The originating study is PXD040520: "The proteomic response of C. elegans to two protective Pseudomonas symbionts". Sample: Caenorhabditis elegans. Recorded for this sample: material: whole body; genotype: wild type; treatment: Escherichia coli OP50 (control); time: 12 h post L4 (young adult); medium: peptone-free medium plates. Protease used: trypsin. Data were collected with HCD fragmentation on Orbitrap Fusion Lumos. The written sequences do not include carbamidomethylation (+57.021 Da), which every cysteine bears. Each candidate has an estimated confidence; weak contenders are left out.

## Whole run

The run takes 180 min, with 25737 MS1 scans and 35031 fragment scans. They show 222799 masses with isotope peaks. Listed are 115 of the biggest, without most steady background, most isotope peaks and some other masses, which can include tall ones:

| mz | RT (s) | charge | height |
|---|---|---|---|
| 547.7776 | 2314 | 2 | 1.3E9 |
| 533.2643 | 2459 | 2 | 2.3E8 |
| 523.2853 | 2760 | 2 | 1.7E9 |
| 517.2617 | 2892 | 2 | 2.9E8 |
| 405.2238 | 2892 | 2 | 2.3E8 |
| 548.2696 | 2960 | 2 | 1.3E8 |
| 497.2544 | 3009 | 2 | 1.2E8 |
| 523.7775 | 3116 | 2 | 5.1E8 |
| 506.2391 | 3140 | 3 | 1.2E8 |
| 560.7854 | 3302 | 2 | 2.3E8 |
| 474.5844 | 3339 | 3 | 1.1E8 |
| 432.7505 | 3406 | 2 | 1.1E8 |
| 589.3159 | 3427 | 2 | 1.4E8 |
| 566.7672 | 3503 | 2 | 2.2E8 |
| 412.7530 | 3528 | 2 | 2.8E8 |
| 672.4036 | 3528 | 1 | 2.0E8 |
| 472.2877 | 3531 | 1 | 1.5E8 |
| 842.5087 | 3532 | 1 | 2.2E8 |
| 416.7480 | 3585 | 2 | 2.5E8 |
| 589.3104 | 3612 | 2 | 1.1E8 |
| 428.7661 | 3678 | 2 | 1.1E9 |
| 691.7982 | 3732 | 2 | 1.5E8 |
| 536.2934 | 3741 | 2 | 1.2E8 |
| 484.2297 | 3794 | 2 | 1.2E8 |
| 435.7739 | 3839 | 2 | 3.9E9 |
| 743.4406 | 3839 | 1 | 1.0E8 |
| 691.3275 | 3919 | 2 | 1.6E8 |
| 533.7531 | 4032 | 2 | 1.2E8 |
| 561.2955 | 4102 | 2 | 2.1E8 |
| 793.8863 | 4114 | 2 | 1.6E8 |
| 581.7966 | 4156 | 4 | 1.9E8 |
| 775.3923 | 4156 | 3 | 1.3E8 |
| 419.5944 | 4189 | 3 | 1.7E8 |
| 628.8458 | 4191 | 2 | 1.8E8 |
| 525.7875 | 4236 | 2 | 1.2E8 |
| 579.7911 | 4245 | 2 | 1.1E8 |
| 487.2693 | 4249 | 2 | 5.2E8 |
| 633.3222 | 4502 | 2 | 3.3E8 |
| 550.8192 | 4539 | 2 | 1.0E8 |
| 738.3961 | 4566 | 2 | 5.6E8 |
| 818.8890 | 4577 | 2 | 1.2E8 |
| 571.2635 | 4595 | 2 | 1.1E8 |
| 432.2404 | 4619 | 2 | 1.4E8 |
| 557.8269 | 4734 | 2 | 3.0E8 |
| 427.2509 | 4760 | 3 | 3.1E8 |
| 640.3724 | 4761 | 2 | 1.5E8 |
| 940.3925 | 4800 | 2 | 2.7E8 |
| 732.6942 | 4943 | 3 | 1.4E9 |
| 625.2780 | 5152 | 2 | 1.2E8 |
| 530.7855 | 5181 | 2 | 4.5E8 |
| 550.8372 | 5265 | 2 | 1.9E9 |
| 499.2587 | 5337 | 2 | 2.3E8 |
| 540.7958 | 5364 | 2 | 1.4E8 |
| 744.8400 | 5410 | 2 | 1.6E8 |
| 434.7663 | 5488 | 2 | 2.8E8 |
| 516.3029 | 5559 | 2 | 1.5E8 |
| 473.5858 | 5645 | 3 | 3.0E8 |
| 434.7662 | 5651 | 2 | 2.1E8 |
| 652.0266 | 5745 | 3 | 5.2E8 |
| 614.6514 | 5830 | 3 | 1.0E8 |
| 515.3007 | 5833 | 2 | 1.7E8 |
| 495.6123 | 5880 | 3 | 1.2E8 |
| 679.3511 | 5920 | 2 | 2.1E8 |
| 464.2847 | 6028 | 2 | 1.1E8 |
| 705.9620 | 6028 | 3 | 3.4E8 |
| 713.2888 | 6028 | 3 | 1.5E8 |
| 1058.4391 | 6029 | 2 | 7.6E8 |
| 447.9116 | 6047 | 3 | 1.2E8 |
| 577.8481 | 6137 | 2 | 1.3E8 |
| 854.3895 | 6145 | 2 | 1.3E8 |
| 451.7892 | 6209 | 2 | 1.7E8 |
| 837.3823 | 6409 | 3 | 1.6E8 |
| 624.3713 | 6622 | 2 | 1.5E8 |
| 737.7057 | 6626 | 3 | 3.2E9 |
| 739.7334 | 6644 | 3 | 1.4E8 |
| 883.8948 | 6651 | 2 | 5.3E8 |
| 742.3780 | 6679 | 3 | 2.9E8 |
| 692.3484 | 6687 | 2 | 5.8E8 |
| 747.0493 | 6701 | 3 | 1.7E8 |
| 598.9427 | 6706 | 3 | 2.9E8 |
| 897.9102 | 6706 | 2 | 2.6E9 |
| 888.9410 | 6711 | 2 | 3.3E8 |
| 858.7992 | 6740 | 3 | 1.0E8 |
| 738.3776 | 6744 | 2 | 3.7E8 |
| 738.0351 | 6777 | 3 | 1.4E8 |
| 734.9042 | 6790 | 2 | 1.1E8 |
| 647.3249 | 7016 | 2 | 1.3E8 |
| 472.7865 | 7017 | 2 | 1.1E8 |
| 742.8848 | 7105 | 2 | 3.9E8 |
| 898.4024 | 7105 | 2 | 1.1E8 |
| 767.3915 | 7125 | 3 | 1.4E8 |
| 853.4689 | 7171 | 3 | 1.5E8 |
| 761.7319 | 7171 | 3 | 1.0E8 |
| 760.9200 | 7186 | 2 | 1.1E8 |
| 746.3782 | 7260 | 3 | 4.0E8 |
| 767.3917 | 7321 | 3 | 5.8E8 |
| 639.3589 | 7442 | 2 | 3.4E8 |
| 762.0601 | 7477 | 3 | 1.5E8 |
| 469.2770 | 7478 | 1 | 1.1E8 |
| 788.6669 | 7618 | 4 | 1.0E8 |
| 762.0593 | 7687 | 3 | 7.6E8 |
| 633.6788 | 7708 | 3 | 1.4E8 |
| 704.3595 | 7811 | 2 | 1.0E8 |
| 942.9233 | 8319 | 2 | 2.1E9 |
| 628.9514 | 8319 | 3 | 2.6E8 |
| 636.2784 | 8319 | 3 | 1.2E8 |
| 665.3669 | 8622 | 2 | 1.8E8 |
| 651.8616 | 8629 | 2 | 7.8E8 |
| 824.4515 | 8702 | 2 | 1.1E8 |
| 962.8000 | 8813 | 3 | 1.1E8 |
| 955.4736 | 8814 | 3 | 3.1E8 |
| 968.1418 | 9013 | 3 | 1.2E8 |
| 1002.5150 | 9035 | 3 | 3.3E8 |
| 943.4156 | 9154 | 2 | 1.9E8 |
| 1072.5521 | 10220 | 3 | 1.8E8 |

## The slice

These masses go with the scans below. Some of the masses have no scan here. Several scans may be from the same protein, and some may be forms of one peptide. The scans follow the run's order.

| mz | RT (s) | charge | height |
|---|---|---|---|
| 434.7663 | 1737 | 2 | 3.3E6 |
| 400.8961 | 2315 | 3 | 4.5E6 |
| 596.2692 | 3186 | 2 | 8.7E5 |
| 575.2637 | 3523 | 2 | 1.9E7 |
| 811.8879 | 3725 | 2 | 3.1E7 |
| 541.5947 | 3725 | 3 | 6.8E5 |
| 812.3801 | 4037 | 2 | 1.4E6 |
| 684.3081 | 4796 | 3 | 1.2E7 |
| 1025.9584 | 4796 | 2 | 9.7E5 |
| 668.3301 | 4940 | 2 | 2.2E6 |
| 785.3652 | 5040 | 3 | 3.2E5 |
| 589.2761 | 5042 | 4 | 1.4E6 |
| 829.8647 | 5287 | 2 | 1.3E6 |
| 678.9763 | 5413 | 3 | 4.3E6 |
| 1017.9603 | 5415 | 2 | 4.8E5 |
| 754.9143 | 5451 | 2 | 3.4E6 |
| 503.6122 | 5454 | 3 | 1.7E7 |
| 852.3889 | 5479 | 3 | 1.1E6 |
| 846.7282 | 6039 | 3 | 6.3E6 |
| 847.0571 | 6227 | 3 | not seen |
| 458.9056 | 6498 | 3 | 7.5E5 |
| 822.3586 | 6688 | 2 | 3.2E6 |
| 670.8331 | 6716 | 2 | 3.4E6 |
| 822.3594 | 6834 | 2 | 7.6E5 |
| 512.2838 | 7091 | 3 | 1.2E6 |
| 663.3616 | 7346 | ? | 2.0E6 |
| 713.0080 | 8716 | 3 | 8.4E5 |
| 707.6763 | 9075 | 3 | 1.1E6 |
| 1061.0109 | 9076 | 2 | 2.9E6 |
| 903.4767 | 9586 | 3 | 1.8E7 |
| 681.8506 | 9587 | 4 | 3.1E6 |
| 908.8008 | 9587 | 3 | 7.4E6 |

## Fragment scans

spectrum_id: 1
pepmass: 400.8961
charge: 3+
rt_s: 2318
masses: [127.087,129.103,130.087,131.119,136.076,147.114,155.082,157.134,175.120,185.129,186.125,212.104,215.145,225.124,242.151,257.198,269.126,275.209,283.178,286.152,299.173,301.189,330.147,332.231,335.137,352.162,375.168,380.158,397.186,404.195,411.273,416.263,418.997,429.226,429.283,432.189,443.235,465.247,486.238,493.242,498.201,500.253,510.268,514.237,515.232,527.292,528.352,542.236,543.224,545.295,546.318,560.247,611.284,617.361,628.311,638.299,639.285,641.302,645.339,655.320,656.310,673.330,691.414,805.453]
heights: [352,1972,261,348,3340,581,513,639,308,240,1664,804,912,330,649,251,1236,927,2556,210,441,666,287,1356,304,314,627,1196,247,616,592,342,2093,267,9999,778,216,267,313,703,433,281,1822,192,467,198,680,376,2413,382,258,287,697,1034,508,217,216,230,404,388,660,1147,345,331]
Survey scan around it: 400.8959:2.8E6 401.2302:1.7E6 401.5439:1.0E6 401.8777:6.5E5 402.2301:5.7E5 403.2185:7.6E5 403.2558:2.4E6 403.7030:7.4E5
Fragment assignments:
  429.283 y4
  136.076 Imm-Y
  283.178 PGK internal
  129.103 y1-H2O
  510.268 b5
  186.125 GK internal
  332.231 y3
  269.126 GPN internal
  673.330 b6
  275.209 y2
  215.145 y4 2+
  212.104 PN internal
  432.189 GPNY internal
  493.242 b5-NH3
  528.352 y5
  656.310 b6-NH3
  242.151 b2
  375.168 PNY internal
  411.273 y4-H2O
  147.114 y1
  155.082 GP internal
  628.311 PNYVPG internal
  299.173 b3
  645.339 a6
  655.320 b6-H2O
  127.087 GP-CO internal
  691.414 y6
  805.453 y7
  225.124 b2-NH3
  130.087 y1-NH3
  257.198 y2-H2O
  397.186 QGPN internal
Matches:
1. IQGPNYVPGKK: 0.99

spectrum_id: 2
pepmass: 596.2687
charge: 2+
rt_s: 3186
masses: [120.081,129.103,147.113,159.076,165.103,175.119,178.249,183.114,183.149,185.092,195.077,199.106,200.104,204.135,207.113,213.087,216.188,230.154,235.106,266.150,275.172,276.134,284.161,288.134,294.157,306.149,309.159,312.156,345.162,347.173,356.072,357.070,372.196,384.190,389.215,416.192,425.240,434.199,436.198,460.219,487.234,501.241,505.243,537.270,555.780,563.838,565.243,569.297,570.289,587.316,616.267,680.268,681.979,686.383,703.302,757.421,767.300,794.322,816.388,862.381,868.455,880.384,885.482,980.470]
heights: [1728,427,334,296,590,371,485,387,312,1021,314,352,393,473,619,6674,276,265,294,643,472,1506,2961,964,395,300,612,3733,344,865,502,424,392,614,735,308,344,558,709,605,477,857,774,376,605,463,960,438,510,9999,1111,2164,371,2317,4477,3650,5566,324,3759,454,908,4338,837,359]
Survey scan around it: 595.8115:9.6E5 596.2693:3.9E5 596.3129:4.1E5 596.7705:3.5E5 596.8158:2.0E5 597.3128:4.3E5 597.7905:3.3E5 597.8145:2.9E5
Fragment assignments:
  213.087 b2
  767.300 y6
  703.302 y6-CH4SO
  880.384 y7
  816.388 y7-CH4SO
  312.156 b3
  284.161 a3
  680.268 y5
  616.267 y5-CH4SO
  185.092 a2
  565.243 y4
  501.241 y4-CH4SO
  436.198 y3
  862.381 y7-H2O
  175.119 y1
  425.240 b4
  195.077 b2-H2O
Matches:
1. [+26.0157]-EGVLSDENM[+15.9949]R: 0.90

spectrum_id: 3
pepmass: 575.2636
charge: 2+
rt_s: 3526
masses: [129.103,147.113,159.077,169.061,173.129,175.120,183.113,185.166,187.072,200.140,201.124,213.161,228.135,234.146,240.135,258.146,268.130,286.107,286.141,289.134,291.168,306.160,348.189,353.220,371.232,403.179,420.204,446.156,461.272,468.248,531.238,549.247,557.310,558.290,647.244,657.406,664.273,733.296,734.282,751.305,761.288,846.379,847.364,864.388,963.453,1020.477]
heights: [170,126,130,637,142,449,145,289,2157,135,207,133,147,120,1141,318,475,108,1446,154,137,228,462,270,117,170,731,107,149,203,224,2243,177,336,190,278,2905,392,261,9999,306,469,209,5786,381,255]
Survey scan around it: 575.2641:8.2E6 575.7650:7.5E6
Fragment assignments:
  751.305 y6
  864.388 y7
  664.273 y5
  549.247 y4
  187.072 b2
  286.141 b3
  420.204 y3
  169.061 b2-H2O
  268.130 b3-H2O
  846.379 y7-H2O
  175.120 y1
  733.296 y6-H2O
  963.453 y8
  258.146 a3
  185.166 VL-CO internal
  734.282 y6-NH3
  1020.477 y9
  306.160 y2
  531.238 y4-H2O
  847.364 y7-NH3
  201.124 LS internal
  468.248 b5-H2O
  647.244 y5-NH3
  403.179 y3-NH3
  289.134 y2-NH3
  183.113 LS-H2O internal
  173.129 LS-CO internal
  213.161 VL internal
  159.077 a2
  446.156 SDEN internal
Matches:
1. EGVLSDENMR: 0.99

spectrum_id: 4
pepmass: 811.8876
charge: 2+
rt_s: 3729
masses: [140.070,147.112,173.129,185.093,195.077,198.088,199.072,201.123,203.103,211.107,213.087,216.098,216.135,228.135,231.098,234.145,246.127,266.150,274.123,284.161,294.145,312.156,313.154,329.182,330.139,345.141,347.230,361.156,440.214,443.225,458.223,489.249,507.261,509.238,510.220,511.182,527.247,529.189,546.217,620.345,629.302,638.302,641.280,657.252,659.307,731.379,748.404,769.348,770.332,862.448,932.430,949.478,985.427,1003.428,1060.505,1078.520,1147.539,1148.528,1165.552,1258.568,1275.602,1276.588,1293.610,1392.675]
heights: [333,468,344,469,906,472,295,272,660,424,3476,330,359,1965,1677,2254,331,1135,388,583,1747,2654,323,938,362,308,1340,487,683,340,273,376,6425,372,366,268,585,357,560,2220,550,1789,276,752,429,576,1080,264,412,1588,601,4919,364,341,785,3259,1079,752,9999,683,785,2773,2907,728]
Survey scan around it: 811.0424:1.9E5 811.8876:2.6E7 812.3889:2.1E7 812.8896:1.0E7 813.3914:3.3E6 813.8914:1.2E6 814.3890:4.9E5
Fragment assignments:
  1165.552 y10
  507.261 y4
  949.478 y8
  213.087 b2-H2O
  1078.520 y9
  1293.610 y11
  1276.588 y11-NH3
  312.156 b3-H2O
  234.145 y2
  620.345 y5
  228.135 VQ internal
  638.302 y11-H2O 2+
  231.098 b2
  862.448 y7
  347.230 y3
  748.404 y6
  1147.539 y10-H2O
  329.182 TVQ internal
  1060.505 y9-H2O
  1275.602 y11-H2O
  1148.528 y10-NH3
  1392.675 y12
  440.214 b4-H2O
  203.103 a2
  527.247 b5-H2O
  731.379 y6-NH3
  361.156 CLS internal
  198.088 QS-H2O internal
  147.112 y1
  274.123 IC internal
  489.249 y4-H2O
  985.427 b9-H2O
  330.139 SNQ internal
  216.135 y2-H2O
  173.129 TV-CO internal
  1003.428 b9
  443.225 SNQI internal
  246.127 IC-CO internal
  216.098 QS internal
  345.141 QSE internal
  458.223 b4
  201.123 TV internal
Matches:
1. ETVQSESNQICLSK: 0.99

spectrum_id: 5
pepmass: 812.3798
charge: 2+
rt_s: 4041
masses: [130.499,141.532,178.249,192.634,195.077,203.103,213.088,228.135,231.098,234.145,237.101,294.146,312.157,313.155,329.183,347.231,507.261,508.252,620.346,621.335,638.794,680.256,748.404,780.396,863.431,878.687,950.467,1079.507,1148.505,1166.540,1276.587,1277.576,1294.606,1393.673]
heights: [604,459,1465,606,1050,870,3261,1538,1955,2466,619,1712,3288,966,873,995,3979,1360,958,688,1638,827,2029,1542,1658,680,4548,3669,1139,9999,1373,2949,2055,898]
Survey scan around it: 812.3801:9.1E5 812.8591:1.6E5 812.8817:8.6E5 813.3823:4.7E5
Compared with scan 4, the neutral mass is about 0.98 Da heavier. Recurring here: scan 4's b2, y2, y3, y4, y5 and y6. Shifted by that mass: scan 4's y7 to 863.431, y8 to 950.467, y9 to 1079.507, y10 to 1166.540, y11 to 1294.606.
Fragment assignments:
  1166.540 y10
  950.467 y8
  507.261 y4
  1079.507 y9
  312.157 b3-H2O
  213.088 b2-H2O
  1277.576 y11-NH3
  234.145 y2
  1294.606 y11
  748.404 y6
  231.098 b2
  863.431 y7
  638.794 y11-H2O 2+
  228.135 VQ internal
  1276.587 y11-H2O
  347.231 y3
  620.346 y5
  1393.673 y12
  329.183 TVQ internal
  203.103 a2
Matches:
1. ETVQSESN[+0.9840]QICLSK: 0.98

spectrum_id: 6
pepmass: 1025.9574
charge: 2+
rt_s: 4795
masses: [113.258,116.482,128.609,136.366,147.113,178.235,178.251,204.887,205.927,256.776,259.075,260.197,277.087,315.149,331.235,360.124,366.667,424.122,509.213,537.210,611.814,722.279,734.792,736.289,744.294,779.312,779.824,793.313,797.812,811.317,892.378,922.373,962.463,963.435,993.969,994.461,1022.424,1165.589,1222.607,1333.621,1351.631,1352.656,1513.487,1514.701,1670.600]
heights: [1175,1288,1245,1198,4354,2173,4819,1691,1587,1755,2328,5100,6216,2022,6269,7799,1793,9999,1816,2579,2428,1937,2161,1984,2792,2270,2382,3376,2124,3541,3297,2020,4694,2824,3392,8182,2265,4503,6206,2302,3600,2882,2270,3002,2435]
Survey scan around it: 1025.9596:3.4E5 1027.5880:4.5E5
Fragment assignments:
  424.122 b3
  360.124 b3-CH4SO
  331.235 y3
  277.087 b2
  1222.607 y12
  260.197 y2
  1165.589 y11
  147.113 y1
  1351.631 y13
  811.317 b14 2+
  993.969 parent-CH4SO 2+
  1514.701 y14
  537.210 b4
  611.814 y12 2+
  259.075 b2-H2O
  1333.621 y13-H2O
  509.213 a4
Matches:
1. M[+15.9949]EM[+15.9949]LYEGPHDDEAAVAIK: 0.99

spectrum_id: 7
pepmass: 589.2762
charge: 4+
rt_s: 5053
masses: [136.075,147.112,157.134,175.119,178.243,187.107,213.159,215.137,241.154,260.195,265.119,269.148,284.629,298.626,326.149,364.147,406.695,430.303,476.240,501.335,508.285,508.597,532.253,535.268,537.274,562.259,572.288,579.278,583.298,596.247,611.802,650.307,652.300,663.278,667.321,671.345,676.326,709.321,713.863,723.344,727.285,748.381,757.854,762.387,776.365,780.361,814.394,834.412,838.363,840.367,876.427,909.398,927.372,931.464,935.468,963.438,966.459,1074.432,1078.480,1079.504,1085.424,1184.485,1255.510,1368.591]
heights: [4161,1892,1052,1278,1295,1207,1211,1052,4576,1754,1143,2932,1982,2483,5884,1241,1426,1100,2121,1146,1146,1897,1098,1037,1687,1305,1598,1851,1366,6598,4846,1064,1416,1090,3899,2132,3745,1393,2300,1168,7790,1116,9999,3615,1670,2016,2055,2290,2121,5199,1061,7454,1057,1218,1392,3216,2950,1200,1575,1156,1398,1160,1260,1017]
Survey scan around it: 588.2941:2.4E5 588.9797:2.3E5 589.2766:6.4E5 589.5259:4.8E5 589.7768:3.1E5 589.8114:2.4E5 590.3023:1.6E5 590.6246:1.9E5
Against scan 6, the neutral mass is about 303.18 Da heavier. The peaks in common include that scan's y1, y2 and y12 2+. Moved by the same mass: that scan's b3 to 727.285 (b5 here), b4 to 840.367 (b6 here).
Fragment assignments:
  757.854 y14 2+
  727.285 b5
  596.247 b4
  840.367 b6
  611.802 y12 2+
  136.075 Imm-Y
  667.321 y13-H2O 2+
  676.326 y13 2+
  298.626 b4 2+
  814.394 y15 2+
  147.112 y1
  260.195 y2
  583.298 y11 2+
  364.147 b5 2+
  931.464 y9
  501.335 y5
  430.303 y4
  927.372 b15 2+
Matches:
1. YRM[+15.9949]EMLYEGPHDDEAAVAIK: 0.99

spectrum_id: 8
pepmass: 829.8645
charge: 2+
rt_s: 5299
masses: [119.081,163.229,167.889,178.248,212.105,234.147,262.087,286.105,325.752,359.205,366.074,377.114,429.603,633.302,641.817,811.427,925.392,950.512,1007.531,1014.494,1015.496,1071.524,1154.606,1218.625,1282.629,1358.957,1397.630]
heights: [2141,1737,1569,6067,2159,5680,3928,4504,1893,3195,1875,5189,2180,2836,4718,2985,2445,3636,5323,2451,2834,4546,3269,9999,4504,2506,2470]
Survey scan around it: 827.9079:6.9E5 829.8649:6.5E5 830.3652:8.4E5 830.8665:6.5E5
Fragment assignments:
  1218.625 y11-CH4SO
  234.147 y2
  1007.531 y9-CH4SO
  377.114 b3
  641.817 y11 2+
  1071.524 y9
  1282.629 y11
  262.087 b2
  950.512 y8-CH4SO
  633.302 y11-NH3 2+
  1015.496 y8 isotope
  1397.630 y12
  1014.494 y8
Matches:
1. TCDPNGPLM[+15.9949]M[+15.9949]YISK: 0.90

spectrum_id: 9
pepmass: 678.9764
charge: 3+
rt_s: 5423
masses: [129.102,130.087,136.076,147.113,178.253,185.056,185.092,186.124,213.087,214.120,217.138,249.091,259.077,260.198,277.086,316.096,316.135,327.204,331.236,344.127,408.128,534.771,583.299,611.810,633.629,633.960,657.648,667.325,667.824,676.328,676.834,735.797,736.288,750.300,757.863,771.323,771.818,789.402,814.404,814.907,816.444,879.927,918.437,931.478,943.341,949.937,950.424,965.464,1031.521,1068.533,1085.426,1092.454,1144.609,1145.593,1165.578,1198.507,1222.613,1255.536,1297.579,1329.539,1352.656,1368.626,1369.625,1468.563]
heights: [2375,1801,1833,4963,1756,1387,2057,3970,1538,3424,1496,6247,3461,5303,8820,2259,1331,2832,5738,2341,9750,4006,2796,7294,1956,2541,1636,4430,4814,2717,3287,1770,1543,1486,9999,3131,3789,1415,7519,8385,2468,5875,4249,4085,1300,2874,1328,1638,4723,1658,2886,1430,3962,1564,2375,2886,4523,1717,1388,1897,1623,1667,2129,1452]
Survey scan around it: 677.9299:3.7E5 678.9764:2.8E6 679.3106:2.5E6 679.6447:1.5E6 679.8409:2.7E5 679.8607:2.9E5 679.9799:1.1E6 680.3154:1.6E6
Against scan 6, the neutral mass is about 15.99 Da lighter. The peaks in common include that scan's b2, y1, y2, y3, y12 and y12 2+. Moved by the same mass: scan 6's b3 to 408.128.
Fragment assignments:
  757.863 y14 2+
  408.128 b3
  277.086 b2
  814.907 y15 2+ isotope
  814.404 y15 2+
  611.810 y12 2+
  249.091 a2
  879.927 y16 2+
  331.236 y3
  260.198 y2
  147.113 y1
  667.824 y13-NH3 2+
  1222.613 y12
  667.325 y13-H2O 2+
  931.478 y9
  534.771 y10 2+
  259.077 b2-H2O
  676.834 y13 2+ isotope
  583.299 y11 2+
  676.328 y13 2+
  816.444 y8
  129.102 y1-H2O
  344.127 b3-CH4SO
  136.076 Imm-Y
  130.087 y1-NH3
  1068.533 y10
  657.648 parent-CH4SO 3+
  213.087 b2-CH4SO
Matches:
1. M[+15.9949]EMLYEGPHDDEAAVAIK: 0.99
Likely also present: NVIIEQSWGSPK, charge 2, m/z 679.36; its peaks: b2 214.120, b3 327.204, y8 918.437, y9 1031.521, y10 1144.609

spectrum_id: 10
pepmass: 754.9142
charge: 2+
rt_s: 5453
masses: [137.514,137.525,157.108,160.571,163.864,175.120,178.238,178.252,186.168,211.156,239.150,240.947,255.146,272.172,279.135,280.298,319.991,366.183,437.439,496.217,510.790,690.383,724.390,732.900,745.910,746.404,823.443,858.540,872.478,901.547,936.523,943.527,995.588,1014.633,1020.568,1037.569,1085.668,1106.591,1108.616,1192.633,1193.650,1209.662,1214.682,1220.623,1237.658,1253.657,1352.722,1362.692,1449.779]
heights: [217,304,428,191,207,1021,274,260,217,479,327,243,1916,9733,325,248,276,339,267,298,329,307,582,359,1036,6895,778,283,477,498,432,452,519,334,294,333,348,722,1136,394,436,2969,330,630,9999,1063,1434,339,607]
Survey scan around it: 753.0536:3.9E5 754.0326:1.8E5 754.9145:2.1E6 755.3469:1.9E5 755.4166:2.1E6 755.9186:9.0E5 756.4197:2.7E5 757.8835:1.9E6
Fragment assignments:
  1237.658 b11
  272.172 y2
  746.404 parent-NH3 2+
  1209.662 a11
  255.146 y2-NH3
  1352.722 y12
  1108.616 b10
  1253.657 y11
  745.910 parent-H2O 2+
  175.120 y1
  823.443 b7
  1106.591 y10
  1220.623 b11-NH3
  724.390 b6
  872.478 y8
  943.527 y9
  936.523 b8
  157.108 y1-H2O
  1037.569 b9
  239.150 b2-NH3
  1020.568 b9-NH3
Matches:
1. RVFYASVLTAEPR: 0.99

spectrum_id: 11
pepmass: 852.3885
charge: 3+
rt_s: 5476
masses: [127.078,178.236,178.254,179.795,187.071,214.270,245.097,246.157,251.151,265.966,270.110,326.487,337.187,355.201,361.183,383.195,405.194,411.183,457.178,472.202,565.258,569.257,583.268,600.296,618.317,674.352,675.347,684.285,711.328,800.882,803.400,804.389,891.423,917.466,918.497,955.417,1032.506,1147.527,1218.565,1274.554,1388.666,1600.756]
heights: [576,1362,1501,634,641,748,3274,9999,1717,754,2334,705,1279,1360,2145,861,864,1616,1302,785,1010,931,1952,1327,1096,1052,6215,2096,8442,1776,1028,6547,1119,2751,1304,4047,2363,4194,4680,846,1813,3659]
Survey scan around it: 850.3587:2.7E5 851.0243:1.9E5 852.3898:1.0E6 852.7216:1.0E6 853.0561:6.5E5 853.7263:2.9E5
Fragment assignments:
  246.157 y2
  711.328 b6
  804.389 y8
  675.347 y7
  1218.565 y12
  1147.527 y11
  955.417 b8
  1600.756 y16
  245.097 PM[+15.9949] internal
  917.466 y9
  1032.506 y10
  270.110 PDG internal
  361.183 y3
  583.268 b5
  1388.666 y14
  800.882 y16 2+
  251.151 b2
  411.183 b3
  457.178 PM[+15.9949]PD internal
  891.423 b8-CH4SO
  618.317 y6
  565.258 b5-H2O
  569.257 PDGLAD internal
  383.195 PDGL internal
  187.071 AD internal
Matches:
1. LHCTAQPM[+15.9949]PDGLADDIEGGTVN[+0.9840]AR: 0.85
2. LHCTAQP[+15.9949]MPDGLADDIEGGTVN[+0.9840]AR: 0.15
These differ only in where the modification sits.

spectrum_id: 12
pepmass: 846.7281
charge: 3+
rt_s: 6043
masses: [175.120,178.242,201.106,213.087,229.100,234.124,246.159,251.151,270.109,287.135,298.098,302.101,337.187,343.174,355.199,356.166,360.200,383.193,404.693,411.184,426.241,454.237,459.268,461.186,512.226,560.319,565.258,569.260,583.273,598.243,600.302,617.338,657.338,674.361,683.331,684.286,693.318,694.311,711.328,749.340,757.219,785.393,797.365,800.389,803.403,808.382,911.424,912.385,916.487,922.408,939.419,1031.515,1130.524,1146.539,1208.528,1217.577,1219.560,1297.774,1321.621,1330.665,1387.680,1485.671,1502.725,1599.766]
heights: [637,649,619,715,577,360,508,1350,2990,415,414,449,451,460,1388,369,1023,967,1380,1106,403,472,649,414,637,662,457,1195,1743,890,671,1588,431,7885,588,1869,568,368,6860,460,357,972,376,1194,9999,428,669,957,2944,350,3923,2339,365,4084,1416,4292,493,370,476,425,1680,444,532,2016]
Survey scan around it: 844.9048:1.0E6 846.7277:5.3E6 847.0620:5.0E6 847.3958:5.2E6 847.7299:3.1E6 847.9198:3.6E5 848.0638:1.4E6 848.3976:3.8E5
Relative to scan 11, the neutral mass is about 16.98 Da lighter. The peaks in common include that scan's b2, b3, b5, b6 and y2.
Fragment assignments:
  803.403 y8
  674.361 y7
  711.328 b6
  1217.577 y12
  1146.539 y11
  939.419 b8
  270.109 PDG internal
  916.487 y9
  1031.515 y10
  1599.766 y16
  583.273 b5
  1387.680 y14
  617.338 y6
  1208.528 b11
  404.693 b7 2+
  251.151 b2
  569.260 PDGLAD internal
  800.389 y16 2+
  411.184 b3
  360.200 y3
  785.393 y8-H2O
  383.193 a3
  213.087 PD internal
  911.424 a8
  560.319 y5
  459.268 y4
  175.120 y1
  512.226 b4
  201.106 PM-CO internal
  683.331 a6
  229.100 PM internal
  693.318 b6-H2O
  1502.725 y15
  246.159 y2
  1321.621 b12
  343.174 y3-NH3
  565.258 b5-H2O
  302.101 ADD internal
  1485.671 y15-NH3
  657.338 y7-NH3
  808.382 b7
  1330.665 y13
  298.098 HC internal
  461.186 CTAQ internal
  356.166 b6 2+
Matches:
1. LHCTAQPMPDGLADDIEGGTVNAR: 0.99

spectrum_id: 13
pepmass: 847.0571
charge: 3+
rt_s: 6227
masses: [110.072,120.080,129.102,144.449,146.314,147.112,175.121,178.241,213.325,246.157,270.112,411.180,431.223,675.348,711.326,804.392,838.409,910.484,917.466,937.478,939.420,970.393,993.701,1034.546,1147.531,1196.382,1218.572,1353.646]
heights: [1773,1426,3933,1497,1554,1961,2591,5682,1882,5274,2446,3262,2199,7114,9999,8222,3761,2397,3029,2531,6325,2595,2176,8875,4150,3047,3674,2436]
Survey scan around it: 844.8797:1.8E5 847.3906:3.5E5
Compared with scan 12, this peptide measures about 0.99 Da heavier. Shared peaks include that scan's b3, b6, b8, y1 and y2. Shifted by that mass: scan 12's y7 to 675.348, y8 to 804.392, y9 to 917.466, y11 to 1147.531, y12 to 1218.572.
Fragment assignments:
  711.326 b6
  804.392 y8
  675.348 y7
  939.420 b8
  246.157 y2
  1147.531 y11
  1218.572 y12
  411.180 b3
  917.466 y9
  175.121 y1
  270.112 PDG internal
  110.072 Imm-H
Matches:
1. LHCTAQPMPDGLADDIEGGTVN[+0.9840]AR: 0.90

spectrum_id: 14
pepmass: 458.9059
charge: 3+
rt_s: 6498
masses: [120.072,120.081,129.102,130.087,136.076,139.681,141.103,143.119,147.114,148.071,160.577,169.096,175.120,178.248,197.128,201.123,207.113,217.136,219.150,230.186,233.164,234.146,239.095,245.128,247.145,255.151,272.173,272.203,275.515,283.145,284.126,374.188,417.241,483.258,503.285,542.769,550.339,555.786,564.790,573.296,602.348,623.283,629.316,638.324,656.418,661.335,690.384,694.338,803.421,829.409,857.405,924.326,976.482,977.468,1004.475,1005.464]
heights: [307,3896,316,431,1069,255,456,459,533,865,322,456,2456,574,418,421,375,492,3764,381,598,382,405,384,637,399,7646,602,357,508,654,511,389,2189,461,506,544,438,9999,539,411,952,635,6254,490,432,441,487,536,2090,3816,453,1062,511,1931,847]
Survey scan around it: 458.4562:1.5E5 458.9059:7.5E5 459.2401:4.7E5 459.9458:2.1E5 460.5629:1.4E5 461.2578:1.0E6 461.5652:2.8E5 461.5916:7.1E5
Fragment assignments: nothing assigned
Matches: none found

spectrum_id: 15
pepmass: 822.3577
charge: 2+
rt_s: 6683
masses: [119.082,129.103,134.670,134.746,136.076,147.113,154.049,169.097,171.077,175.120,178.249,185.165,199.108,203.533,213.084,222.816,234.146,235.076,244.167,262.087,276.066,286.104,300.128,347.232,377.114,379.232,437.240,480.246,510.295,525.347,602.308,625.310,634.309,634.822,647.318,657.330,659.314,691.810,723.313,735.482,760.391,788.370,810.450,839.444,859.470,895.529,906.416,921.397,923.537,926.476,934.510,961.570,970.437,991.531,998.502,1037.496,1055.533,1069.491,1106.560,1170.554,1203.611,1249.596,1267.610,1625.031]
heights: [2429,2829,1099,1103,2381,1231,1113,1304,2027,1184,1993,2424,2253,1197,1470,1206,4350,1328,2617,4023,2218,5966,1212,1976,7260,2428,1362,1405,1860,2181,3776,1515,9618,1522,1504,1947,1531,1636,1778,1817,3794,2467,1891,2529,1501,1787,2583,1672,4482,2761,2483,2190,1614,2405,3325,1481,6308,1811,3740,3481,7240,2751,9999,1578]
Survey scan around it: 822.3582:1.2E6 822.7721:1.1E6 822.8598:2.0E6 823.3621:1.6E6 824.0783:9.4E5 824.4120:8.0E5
Compared with scan 8, this peptide measures about 15.01 Da lighter. The peaks in common include scan 8's b2, b3 and y2. Shifted by that mass, divided by the ion's charge: scan 8's y11 to 1267.610, y11 2+ to 634.309.
Fragment assignments:
  1267.610 y11
  634.309 y11 2+
  377.114 b3
  1203.611 y11-CH4SO
  1055.533 y9
  234.146 y2
  262.087 b2
  602.308 y11-CH4SO 2+
  1106.560 y10-CH4SO
  1170.554 y10
  998.502 y8
  129.103 y1-H2O
  1249.596 y11-H2O
  934.510 y8-CH4SO
  788.370 y6
  991.531 y9-CH4SO
  136.076 Imm-Y
  347.232 y3
  657.330 y5
  510.295 y4
  480.246 PN[+0.9840]GPL internal
  147.113 y1
Matches:
1. TCDPN[+0.9840]GPLMM[+15.9949]YISK: 0.95

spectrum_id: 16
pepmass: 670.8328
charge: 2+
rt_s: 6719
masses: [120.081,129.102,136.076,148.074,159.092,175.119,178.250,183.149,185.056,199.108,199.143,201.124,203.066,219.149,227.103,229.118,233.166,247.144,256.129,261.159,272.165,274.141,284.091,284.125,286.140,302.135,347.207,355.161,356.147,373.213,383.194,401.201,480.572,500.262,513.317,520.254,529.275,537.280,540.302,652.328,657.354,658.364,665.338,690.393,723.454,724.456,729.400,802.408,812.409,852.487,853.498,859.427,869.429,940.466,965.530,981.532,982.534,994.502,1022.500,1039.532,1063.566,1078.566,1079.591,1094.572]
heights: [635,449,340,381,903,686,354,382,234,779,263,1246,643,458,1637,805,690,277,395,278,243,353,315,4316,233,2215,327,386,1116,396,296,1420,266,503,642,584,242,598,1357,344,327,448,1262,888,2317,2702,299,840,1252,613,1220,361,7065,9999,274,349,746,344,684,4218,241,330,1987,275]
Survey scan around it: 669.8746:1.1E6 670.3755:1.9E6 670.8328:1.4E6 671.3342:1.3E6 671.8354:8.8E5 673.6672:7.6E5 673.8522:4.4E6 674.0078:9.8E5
Fragment assignments:
  940.466 y8
  869.429 y7
  284.125 b3-H2O
  1039.532 y9
  302.135 b3
  401.201 b4
  665.338 y5
  812.409 y6
  159.092 Imm-W
  175.119 y1
  1022.500 y9-NH3
  203.066 b2
  120.081 Imm-F
  537.280 y4
  520.254 y4-NH3
  274.141 a3
  347.207 y3
  383.194 b4-H2O
  199.143 VV internal
  185.056 b2-H2O
Matches:
1. DSVVAGFQW[+3.9949]ATR: 0.90

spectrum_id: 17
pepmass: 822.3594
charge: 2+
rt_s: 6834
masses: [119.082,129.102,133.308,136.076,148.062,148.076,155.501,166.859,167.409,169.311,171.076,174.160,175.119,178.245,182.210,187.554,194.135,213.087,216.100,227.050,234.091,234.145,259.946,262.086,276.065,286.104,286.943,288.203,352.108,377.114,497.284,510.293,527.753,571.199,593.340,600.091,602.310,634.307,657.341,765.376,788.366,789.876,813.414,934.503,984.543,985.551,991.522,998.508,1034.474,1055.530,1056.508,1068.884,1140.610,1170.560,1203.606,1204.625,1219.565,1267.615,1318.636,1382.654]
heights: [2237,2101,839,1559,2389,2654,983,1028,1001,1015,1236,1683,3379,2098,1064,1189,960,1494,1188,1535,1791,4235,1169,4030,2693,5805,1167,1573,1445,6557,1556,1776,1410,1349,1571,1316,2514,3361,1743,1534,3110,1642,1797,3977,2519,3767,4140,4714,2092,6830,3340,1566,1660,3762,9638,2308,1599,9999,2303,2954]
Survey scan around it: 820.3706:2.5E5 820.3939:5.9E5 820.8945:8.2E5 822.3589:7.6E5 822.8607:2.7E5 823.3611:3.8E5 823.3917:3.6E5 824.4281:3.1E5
The same precursor as scan 15, but 3 min later. The peaks in common include that scan's y2, y4, y6, y8, y9, y10, y11 and y11 2+.
Fragment assignments:
  1267.615 y11
  1203.606 y11-CH4SO
  1055.530 y9
  377.114 b3
  998.508 y8
  234.145 y2
  262.086 b2
  1170.560 y10
  634.307 y11 2+
  788.366 y6
  1382.654 y12
  602.310 y11-CH4SO 2+
  1318.636 y12-CH4SO
  129.102 y1-H2O
  234.091 a2
  510.293 y4
  136.076 Imm-Y
Matches:
1. TCDPN[+0.9840]GPLMM[+15.9949]YISK: 0.90
2. TCDPN[+0.9840]GPLM[+15.9949]MYISK: 0.10
These differ only in where the modification sits.

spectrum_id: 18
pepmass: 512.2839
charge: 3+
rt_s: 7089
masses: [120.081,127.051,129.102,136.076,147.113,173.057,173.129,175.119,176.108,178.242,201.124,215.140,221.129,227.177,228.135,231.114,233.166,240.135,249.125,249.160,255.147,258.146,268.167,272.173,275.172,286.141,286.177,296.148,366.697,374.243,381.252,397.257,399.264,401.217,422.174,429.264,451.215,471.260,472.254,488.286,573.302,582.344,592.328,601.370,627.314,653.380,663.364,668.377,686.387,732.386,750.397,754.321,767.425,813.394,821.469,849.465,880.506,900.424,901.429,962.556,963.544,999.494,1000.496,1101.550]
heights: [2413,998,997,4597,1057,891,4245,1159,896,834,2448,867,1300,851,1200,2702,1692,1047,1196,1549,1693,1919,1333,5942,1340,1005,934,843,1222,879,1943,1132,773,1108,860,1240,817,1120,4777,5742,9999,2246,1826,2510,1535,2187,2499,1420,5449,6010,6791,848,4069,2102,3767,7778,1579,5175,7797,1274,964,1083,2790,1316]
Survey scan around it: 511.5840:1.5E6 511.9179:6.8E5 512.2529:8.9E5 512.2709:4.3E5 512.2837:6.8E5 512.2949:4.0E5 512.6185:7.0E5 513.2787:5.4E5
Against scan 10, this peptide measures about 26.02 Da heavier. Shared peaks include scan 10's y1 and y2. Moved by the same mass: scan 10's b6 to 750.397, b7 to 849.465, b8 to 962.556.
Fragment assignments:
  573.302 y5
  849.465 b7
  750.397 b6
  732.386 b6-H2O
  272.173 y2
  686.387 y6
  472.254 y4
  136.076 Imm-Y
  821.469 a7
  663.364 b5
  120.081 Imm-F
  258.146 ASV internal
  592.328 b4
  255.147 y2-NH3
  668.377 y6-H2O
  268.167 LTA-H2O internal
  962.556 b8
  429.264 b3
  366.697 b6-H2O 2+
  175.119 y1
  401.217 y3
  240.135 ASV-H2O internal
  286.177 LTA internal
  215.140 LT internal
Matches:
1. [+26.0157]-RVFYASVLTAEPR: 0.75

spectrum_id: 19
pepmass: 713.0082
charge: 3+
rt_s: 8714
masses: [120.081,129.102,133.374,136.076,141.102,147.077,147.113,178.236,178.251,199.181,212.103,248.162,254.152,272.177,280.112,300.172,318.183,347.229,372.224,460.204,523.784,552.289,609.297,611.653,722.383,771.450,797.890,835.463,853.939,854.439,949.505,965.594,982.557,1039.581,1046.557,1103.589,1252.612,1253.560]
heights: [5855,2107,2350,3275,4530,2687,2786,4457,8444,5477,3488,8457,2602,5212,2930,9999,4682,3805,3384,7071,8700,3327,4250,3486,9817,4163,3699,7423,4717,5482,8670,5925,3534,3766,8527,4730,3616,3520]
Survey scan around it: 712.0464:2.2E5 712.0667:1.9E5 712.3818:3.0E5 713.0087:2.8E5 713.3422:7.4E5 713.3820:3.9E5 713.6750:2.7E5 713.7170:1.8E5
Fragment assignments:
  300.172 b2
  722.383 y6
  523.784 y9 2+
  949.505 y8
  1046.557 y9
  248.162 y2
  835.463 y7
  460.204 b3
  120.081 Imm-F
  272.177 a2
  1103.589 y10
  609.297 y5
  347.229 y3
  1039.581 y10-CH4SO
  982.557 y9-CH4SO
  212.103 PN internal
  552.289 y10 2+
  147.113 y1
  129.102 y1-H2O
Matches:
1. IWCFGPDGTGPNLLM[+15.9949]DVTK: 0.99

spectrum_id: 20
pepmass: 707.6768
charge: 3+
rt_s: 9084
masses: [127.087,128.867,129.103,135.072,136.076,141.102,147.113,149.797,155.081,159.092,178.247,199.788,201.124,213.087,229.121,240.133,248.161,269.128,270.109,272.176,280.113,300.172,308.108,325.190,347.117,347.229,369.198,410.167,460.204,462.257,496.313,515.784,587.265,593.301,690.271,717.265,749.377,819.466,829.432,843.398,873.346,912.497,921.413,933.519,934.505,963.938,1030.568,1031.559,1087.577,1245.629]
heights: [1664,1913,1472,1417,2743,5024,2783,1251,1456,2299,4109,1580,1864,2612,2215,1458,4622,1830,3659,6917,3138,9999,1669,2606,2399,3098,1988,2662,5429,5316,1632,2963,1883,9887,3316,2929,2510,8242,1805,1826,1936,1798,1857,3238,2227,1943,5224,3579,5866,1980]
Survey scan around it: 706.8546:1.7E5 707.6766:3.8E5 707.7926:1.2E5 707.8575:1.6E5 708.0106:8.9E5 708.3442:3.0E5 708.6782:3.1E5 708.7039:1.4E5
Compared with scan 19, the neutral mass is about 15.99 Da lighter. The peaks in common include scan 19's b2, b3, y1, y2 and y3. Moved by the same mass, divided by the ion's charge: that scan's y5 to 593.301, y7 to 819.466, y8 to 933.519, y9 to 1030.568, y9 2+ to 515.784.
Fragment assignments:
  300.172 b2
  593.301 y5
  819.466 y7
  272.176 a2
  1087.577 y10
  460.204 b3
  462.257 y4
  1030.568 y9
  248.161 y2
  270.109 GPD internal
  933.519 y8
  280.113 CF-CO internal
  347.229 y3
  515.784 y9 2+
  147.113 y1
  213.087 PD internal
  325.190 PNL internal
  749.377 y15-NH3 2+
  347.117 WC internal
  159.092 Imm-W
  201.124 VT internal
  308.108 CF internal
  127.087 GP-CO internal
  129.103 y1-H2O
  155.081 GP internal
Matches:
1. IWCFGPDGTGPNLLMDVTK: 0.99

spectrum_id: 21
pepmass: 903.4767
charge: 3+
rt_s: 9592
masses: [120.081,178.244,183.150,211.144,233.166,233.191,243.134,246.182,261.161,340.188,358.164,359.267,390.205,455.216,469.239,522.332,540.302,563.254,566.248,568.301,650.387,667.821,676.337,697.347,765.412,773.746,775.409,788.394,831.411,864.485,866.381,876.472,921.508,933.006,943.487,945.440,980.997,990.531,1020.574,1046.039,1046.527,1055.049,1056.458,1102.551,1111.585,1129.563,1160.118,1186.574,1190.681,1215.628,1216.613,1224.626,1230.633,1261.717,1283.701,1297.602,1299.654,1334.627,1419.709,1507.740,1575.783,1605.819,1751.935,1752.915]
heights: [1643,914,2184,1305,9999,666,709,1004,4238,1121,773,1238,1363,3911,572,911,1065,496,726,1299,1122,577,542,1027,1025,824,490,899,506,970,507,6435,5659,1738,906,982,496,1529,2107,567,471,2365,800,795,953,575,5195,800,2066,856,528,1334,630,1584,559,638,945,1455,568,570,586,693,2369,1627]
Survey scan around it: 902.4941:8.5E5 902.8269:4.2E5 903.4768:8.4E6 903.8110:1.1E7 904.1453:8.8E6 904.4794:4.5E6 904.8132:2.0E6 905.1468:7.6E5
Fragment assignments: nothing assigned
Matches: unidentified

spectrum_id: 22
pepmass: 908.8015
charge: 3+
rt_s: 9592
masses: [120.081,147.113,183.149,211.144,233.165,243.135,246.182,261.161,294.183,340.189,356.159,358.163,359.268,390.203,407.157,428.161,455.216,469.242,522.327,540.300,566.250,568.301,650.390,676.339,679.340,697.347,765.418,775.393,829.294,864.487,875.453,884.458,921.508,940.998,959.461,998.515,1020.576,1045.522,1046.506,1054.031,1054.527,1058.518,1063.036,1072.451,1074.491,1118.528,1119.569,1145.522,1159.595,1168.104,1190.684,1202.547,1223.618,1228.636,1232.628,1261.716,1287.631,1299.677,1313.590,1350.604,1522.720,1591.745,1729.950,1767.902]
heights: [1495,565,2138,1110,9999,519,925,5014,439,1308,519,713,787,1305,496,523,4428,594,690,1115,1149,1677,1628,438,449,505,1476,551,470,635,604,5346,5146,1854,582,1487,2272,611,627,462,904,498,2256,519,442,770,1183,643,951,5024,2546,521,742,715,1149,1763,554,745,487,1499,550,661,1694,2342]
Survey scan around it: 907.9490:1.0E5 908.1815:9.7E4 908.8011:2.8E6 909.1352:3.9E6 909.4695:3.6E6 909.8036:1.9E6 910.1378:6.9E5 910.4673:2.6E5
Fragment assignments: nothing assigned
Matches: unknown

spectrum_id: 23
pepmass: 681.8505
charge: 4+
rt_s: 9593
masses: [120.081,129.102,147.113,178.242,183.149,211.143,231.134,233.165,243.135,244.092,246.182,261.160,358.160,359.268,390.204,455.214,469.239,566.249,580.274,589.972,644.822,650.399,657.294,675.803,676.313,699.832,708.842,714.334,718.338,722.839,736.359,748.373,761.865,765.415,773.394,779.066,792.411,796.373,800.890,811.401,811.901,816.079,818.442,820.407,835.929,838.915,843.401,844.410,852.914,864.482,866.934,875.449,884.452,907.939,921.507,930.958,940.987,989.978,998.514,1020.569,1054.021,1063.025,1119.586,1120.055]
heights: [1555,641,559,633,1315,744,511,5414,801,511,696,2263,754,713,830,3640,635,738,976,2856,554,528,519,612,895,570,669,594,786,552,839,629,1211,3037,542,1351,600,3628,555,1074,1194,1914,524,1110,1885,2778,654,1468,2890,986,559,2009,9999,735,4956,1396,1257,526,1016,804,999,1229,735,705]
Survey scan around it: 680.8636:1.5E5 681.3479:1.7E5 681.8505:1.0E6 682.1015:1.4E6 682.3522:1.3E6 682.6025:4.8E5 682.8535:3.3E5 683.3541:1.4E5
Fragment assignments: nothing assigned
Matches: not identified

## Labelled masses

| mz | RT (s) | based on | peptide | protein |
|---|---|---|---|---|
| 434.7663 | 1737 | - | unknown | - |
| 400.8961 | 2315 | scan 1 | IQGPNYVPGKK | eef-2 |
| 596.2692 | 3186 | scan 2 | [+26.0157]-EGVLSDENM[+15.9949]R | eef-2 |
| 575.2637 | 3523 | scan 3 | EGVLSDENMR | eef-2 |
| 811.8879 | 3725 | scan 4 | ETVQSESNQICLSK | eef-2 |
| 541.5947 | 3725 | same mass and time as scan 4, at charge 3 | ETVQSESNQICLSK | eef-2 |
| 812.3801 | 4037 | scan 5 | ETVQSESN[+0.9840]QICLSK | eef-2 |
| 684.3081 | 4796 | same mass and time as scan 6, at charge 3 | M[+15.9949]EM[+15.9949]LYEGPHDDEAAVAIK | eef-2 |
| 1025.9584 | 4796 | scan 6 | M[+15.9949]EM[+15.9949]LYEGPHDDEAAVAIK | eef-2 |
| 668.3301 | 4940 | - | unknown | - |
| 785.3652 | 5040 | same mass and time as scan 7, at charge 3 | YRM[+15.9949]EMLYEGPHDDEAAVAIK | eef-2 |
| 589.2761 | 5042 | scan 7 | YRM[+15.9949]EMLYEGPHDDEAAVAIK | eef-2 |
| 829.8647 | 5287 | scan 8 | TCDPNGPLM[+15.9949]M[+15.9949]YISK | eef-2 |
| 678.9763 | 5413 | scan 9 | M[+15.9949]EMLYEGPHDDEAAVAIK | eef-2 |
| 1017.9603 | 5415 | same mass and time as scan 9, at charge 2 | M[+15.9949]EMLYEGPHDDEAAVAIK | eef-2 |
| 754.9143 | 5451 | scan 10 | RVFYASVLTAEPR | eef-2 |
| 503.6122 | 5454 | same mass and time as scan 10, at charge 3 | RVFYASVLTAEPR | eef-2 |
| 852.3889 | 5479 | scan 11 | LHCTAQPM[+15.9949]PDGLADDIEGGTVN[+0.9840]AR (site uncertain) | eef-2 |
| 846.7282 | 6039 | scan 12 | LHCTAQPMPDGLADDIEGGTVNAR | eef-2 |
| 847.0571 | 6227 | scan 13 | LHCTAQPMPDGLADDIEGGTVN[+0.9840]AR | eef-2 |
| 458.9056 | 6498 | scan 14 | unknown | - |
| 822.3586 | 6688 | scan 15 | TCDPN[+0.9840]GPLMM[+15.9949]YISK | eef-2 |
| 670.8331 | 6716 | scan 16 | DSVVAGFQW[+3.9949]ATR | eef-2 |
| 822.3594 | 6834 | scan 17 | TCDPN[+0.9840]GPLMM[+15.9949]YISK (site uncertain) | eef-2 |
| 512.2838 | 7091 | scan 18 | [+26.0157]-RVFYASVLTAEPR (uncertain) | eef-2, if the peptide is right |
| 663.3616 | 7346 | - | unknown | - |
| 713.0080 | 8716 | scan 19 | IWCFGPDGTGPNLLM[+15.9949]DVTK | eef-2 |
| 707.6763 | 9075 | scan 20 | IWCFGPDGTGPNLLMDVTK | eef-2 |
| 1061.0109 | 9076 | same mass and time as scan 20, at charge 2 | IWCFGPDGTGPNLLMDVTK | eef-2 |
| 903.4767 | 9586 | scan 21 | unknown | - |
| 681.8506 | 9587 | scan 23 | unknown | - |
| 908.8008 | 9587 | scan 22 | unknown | - |

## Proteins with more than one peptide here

- Scans 1, 2, 3, 4, 5, 6, 7, 8, 9, 10, 11, 12, 13, 15, 16, 17, 19 and 20: 10 peptides of Elongation factor 2 (eef-2, P29691). These scans cover residues 361-394, 423-433, 575-588, 596-619, 643-661, 671-692 and 721-733 of its 852 residues. Scan 18 may belong here too.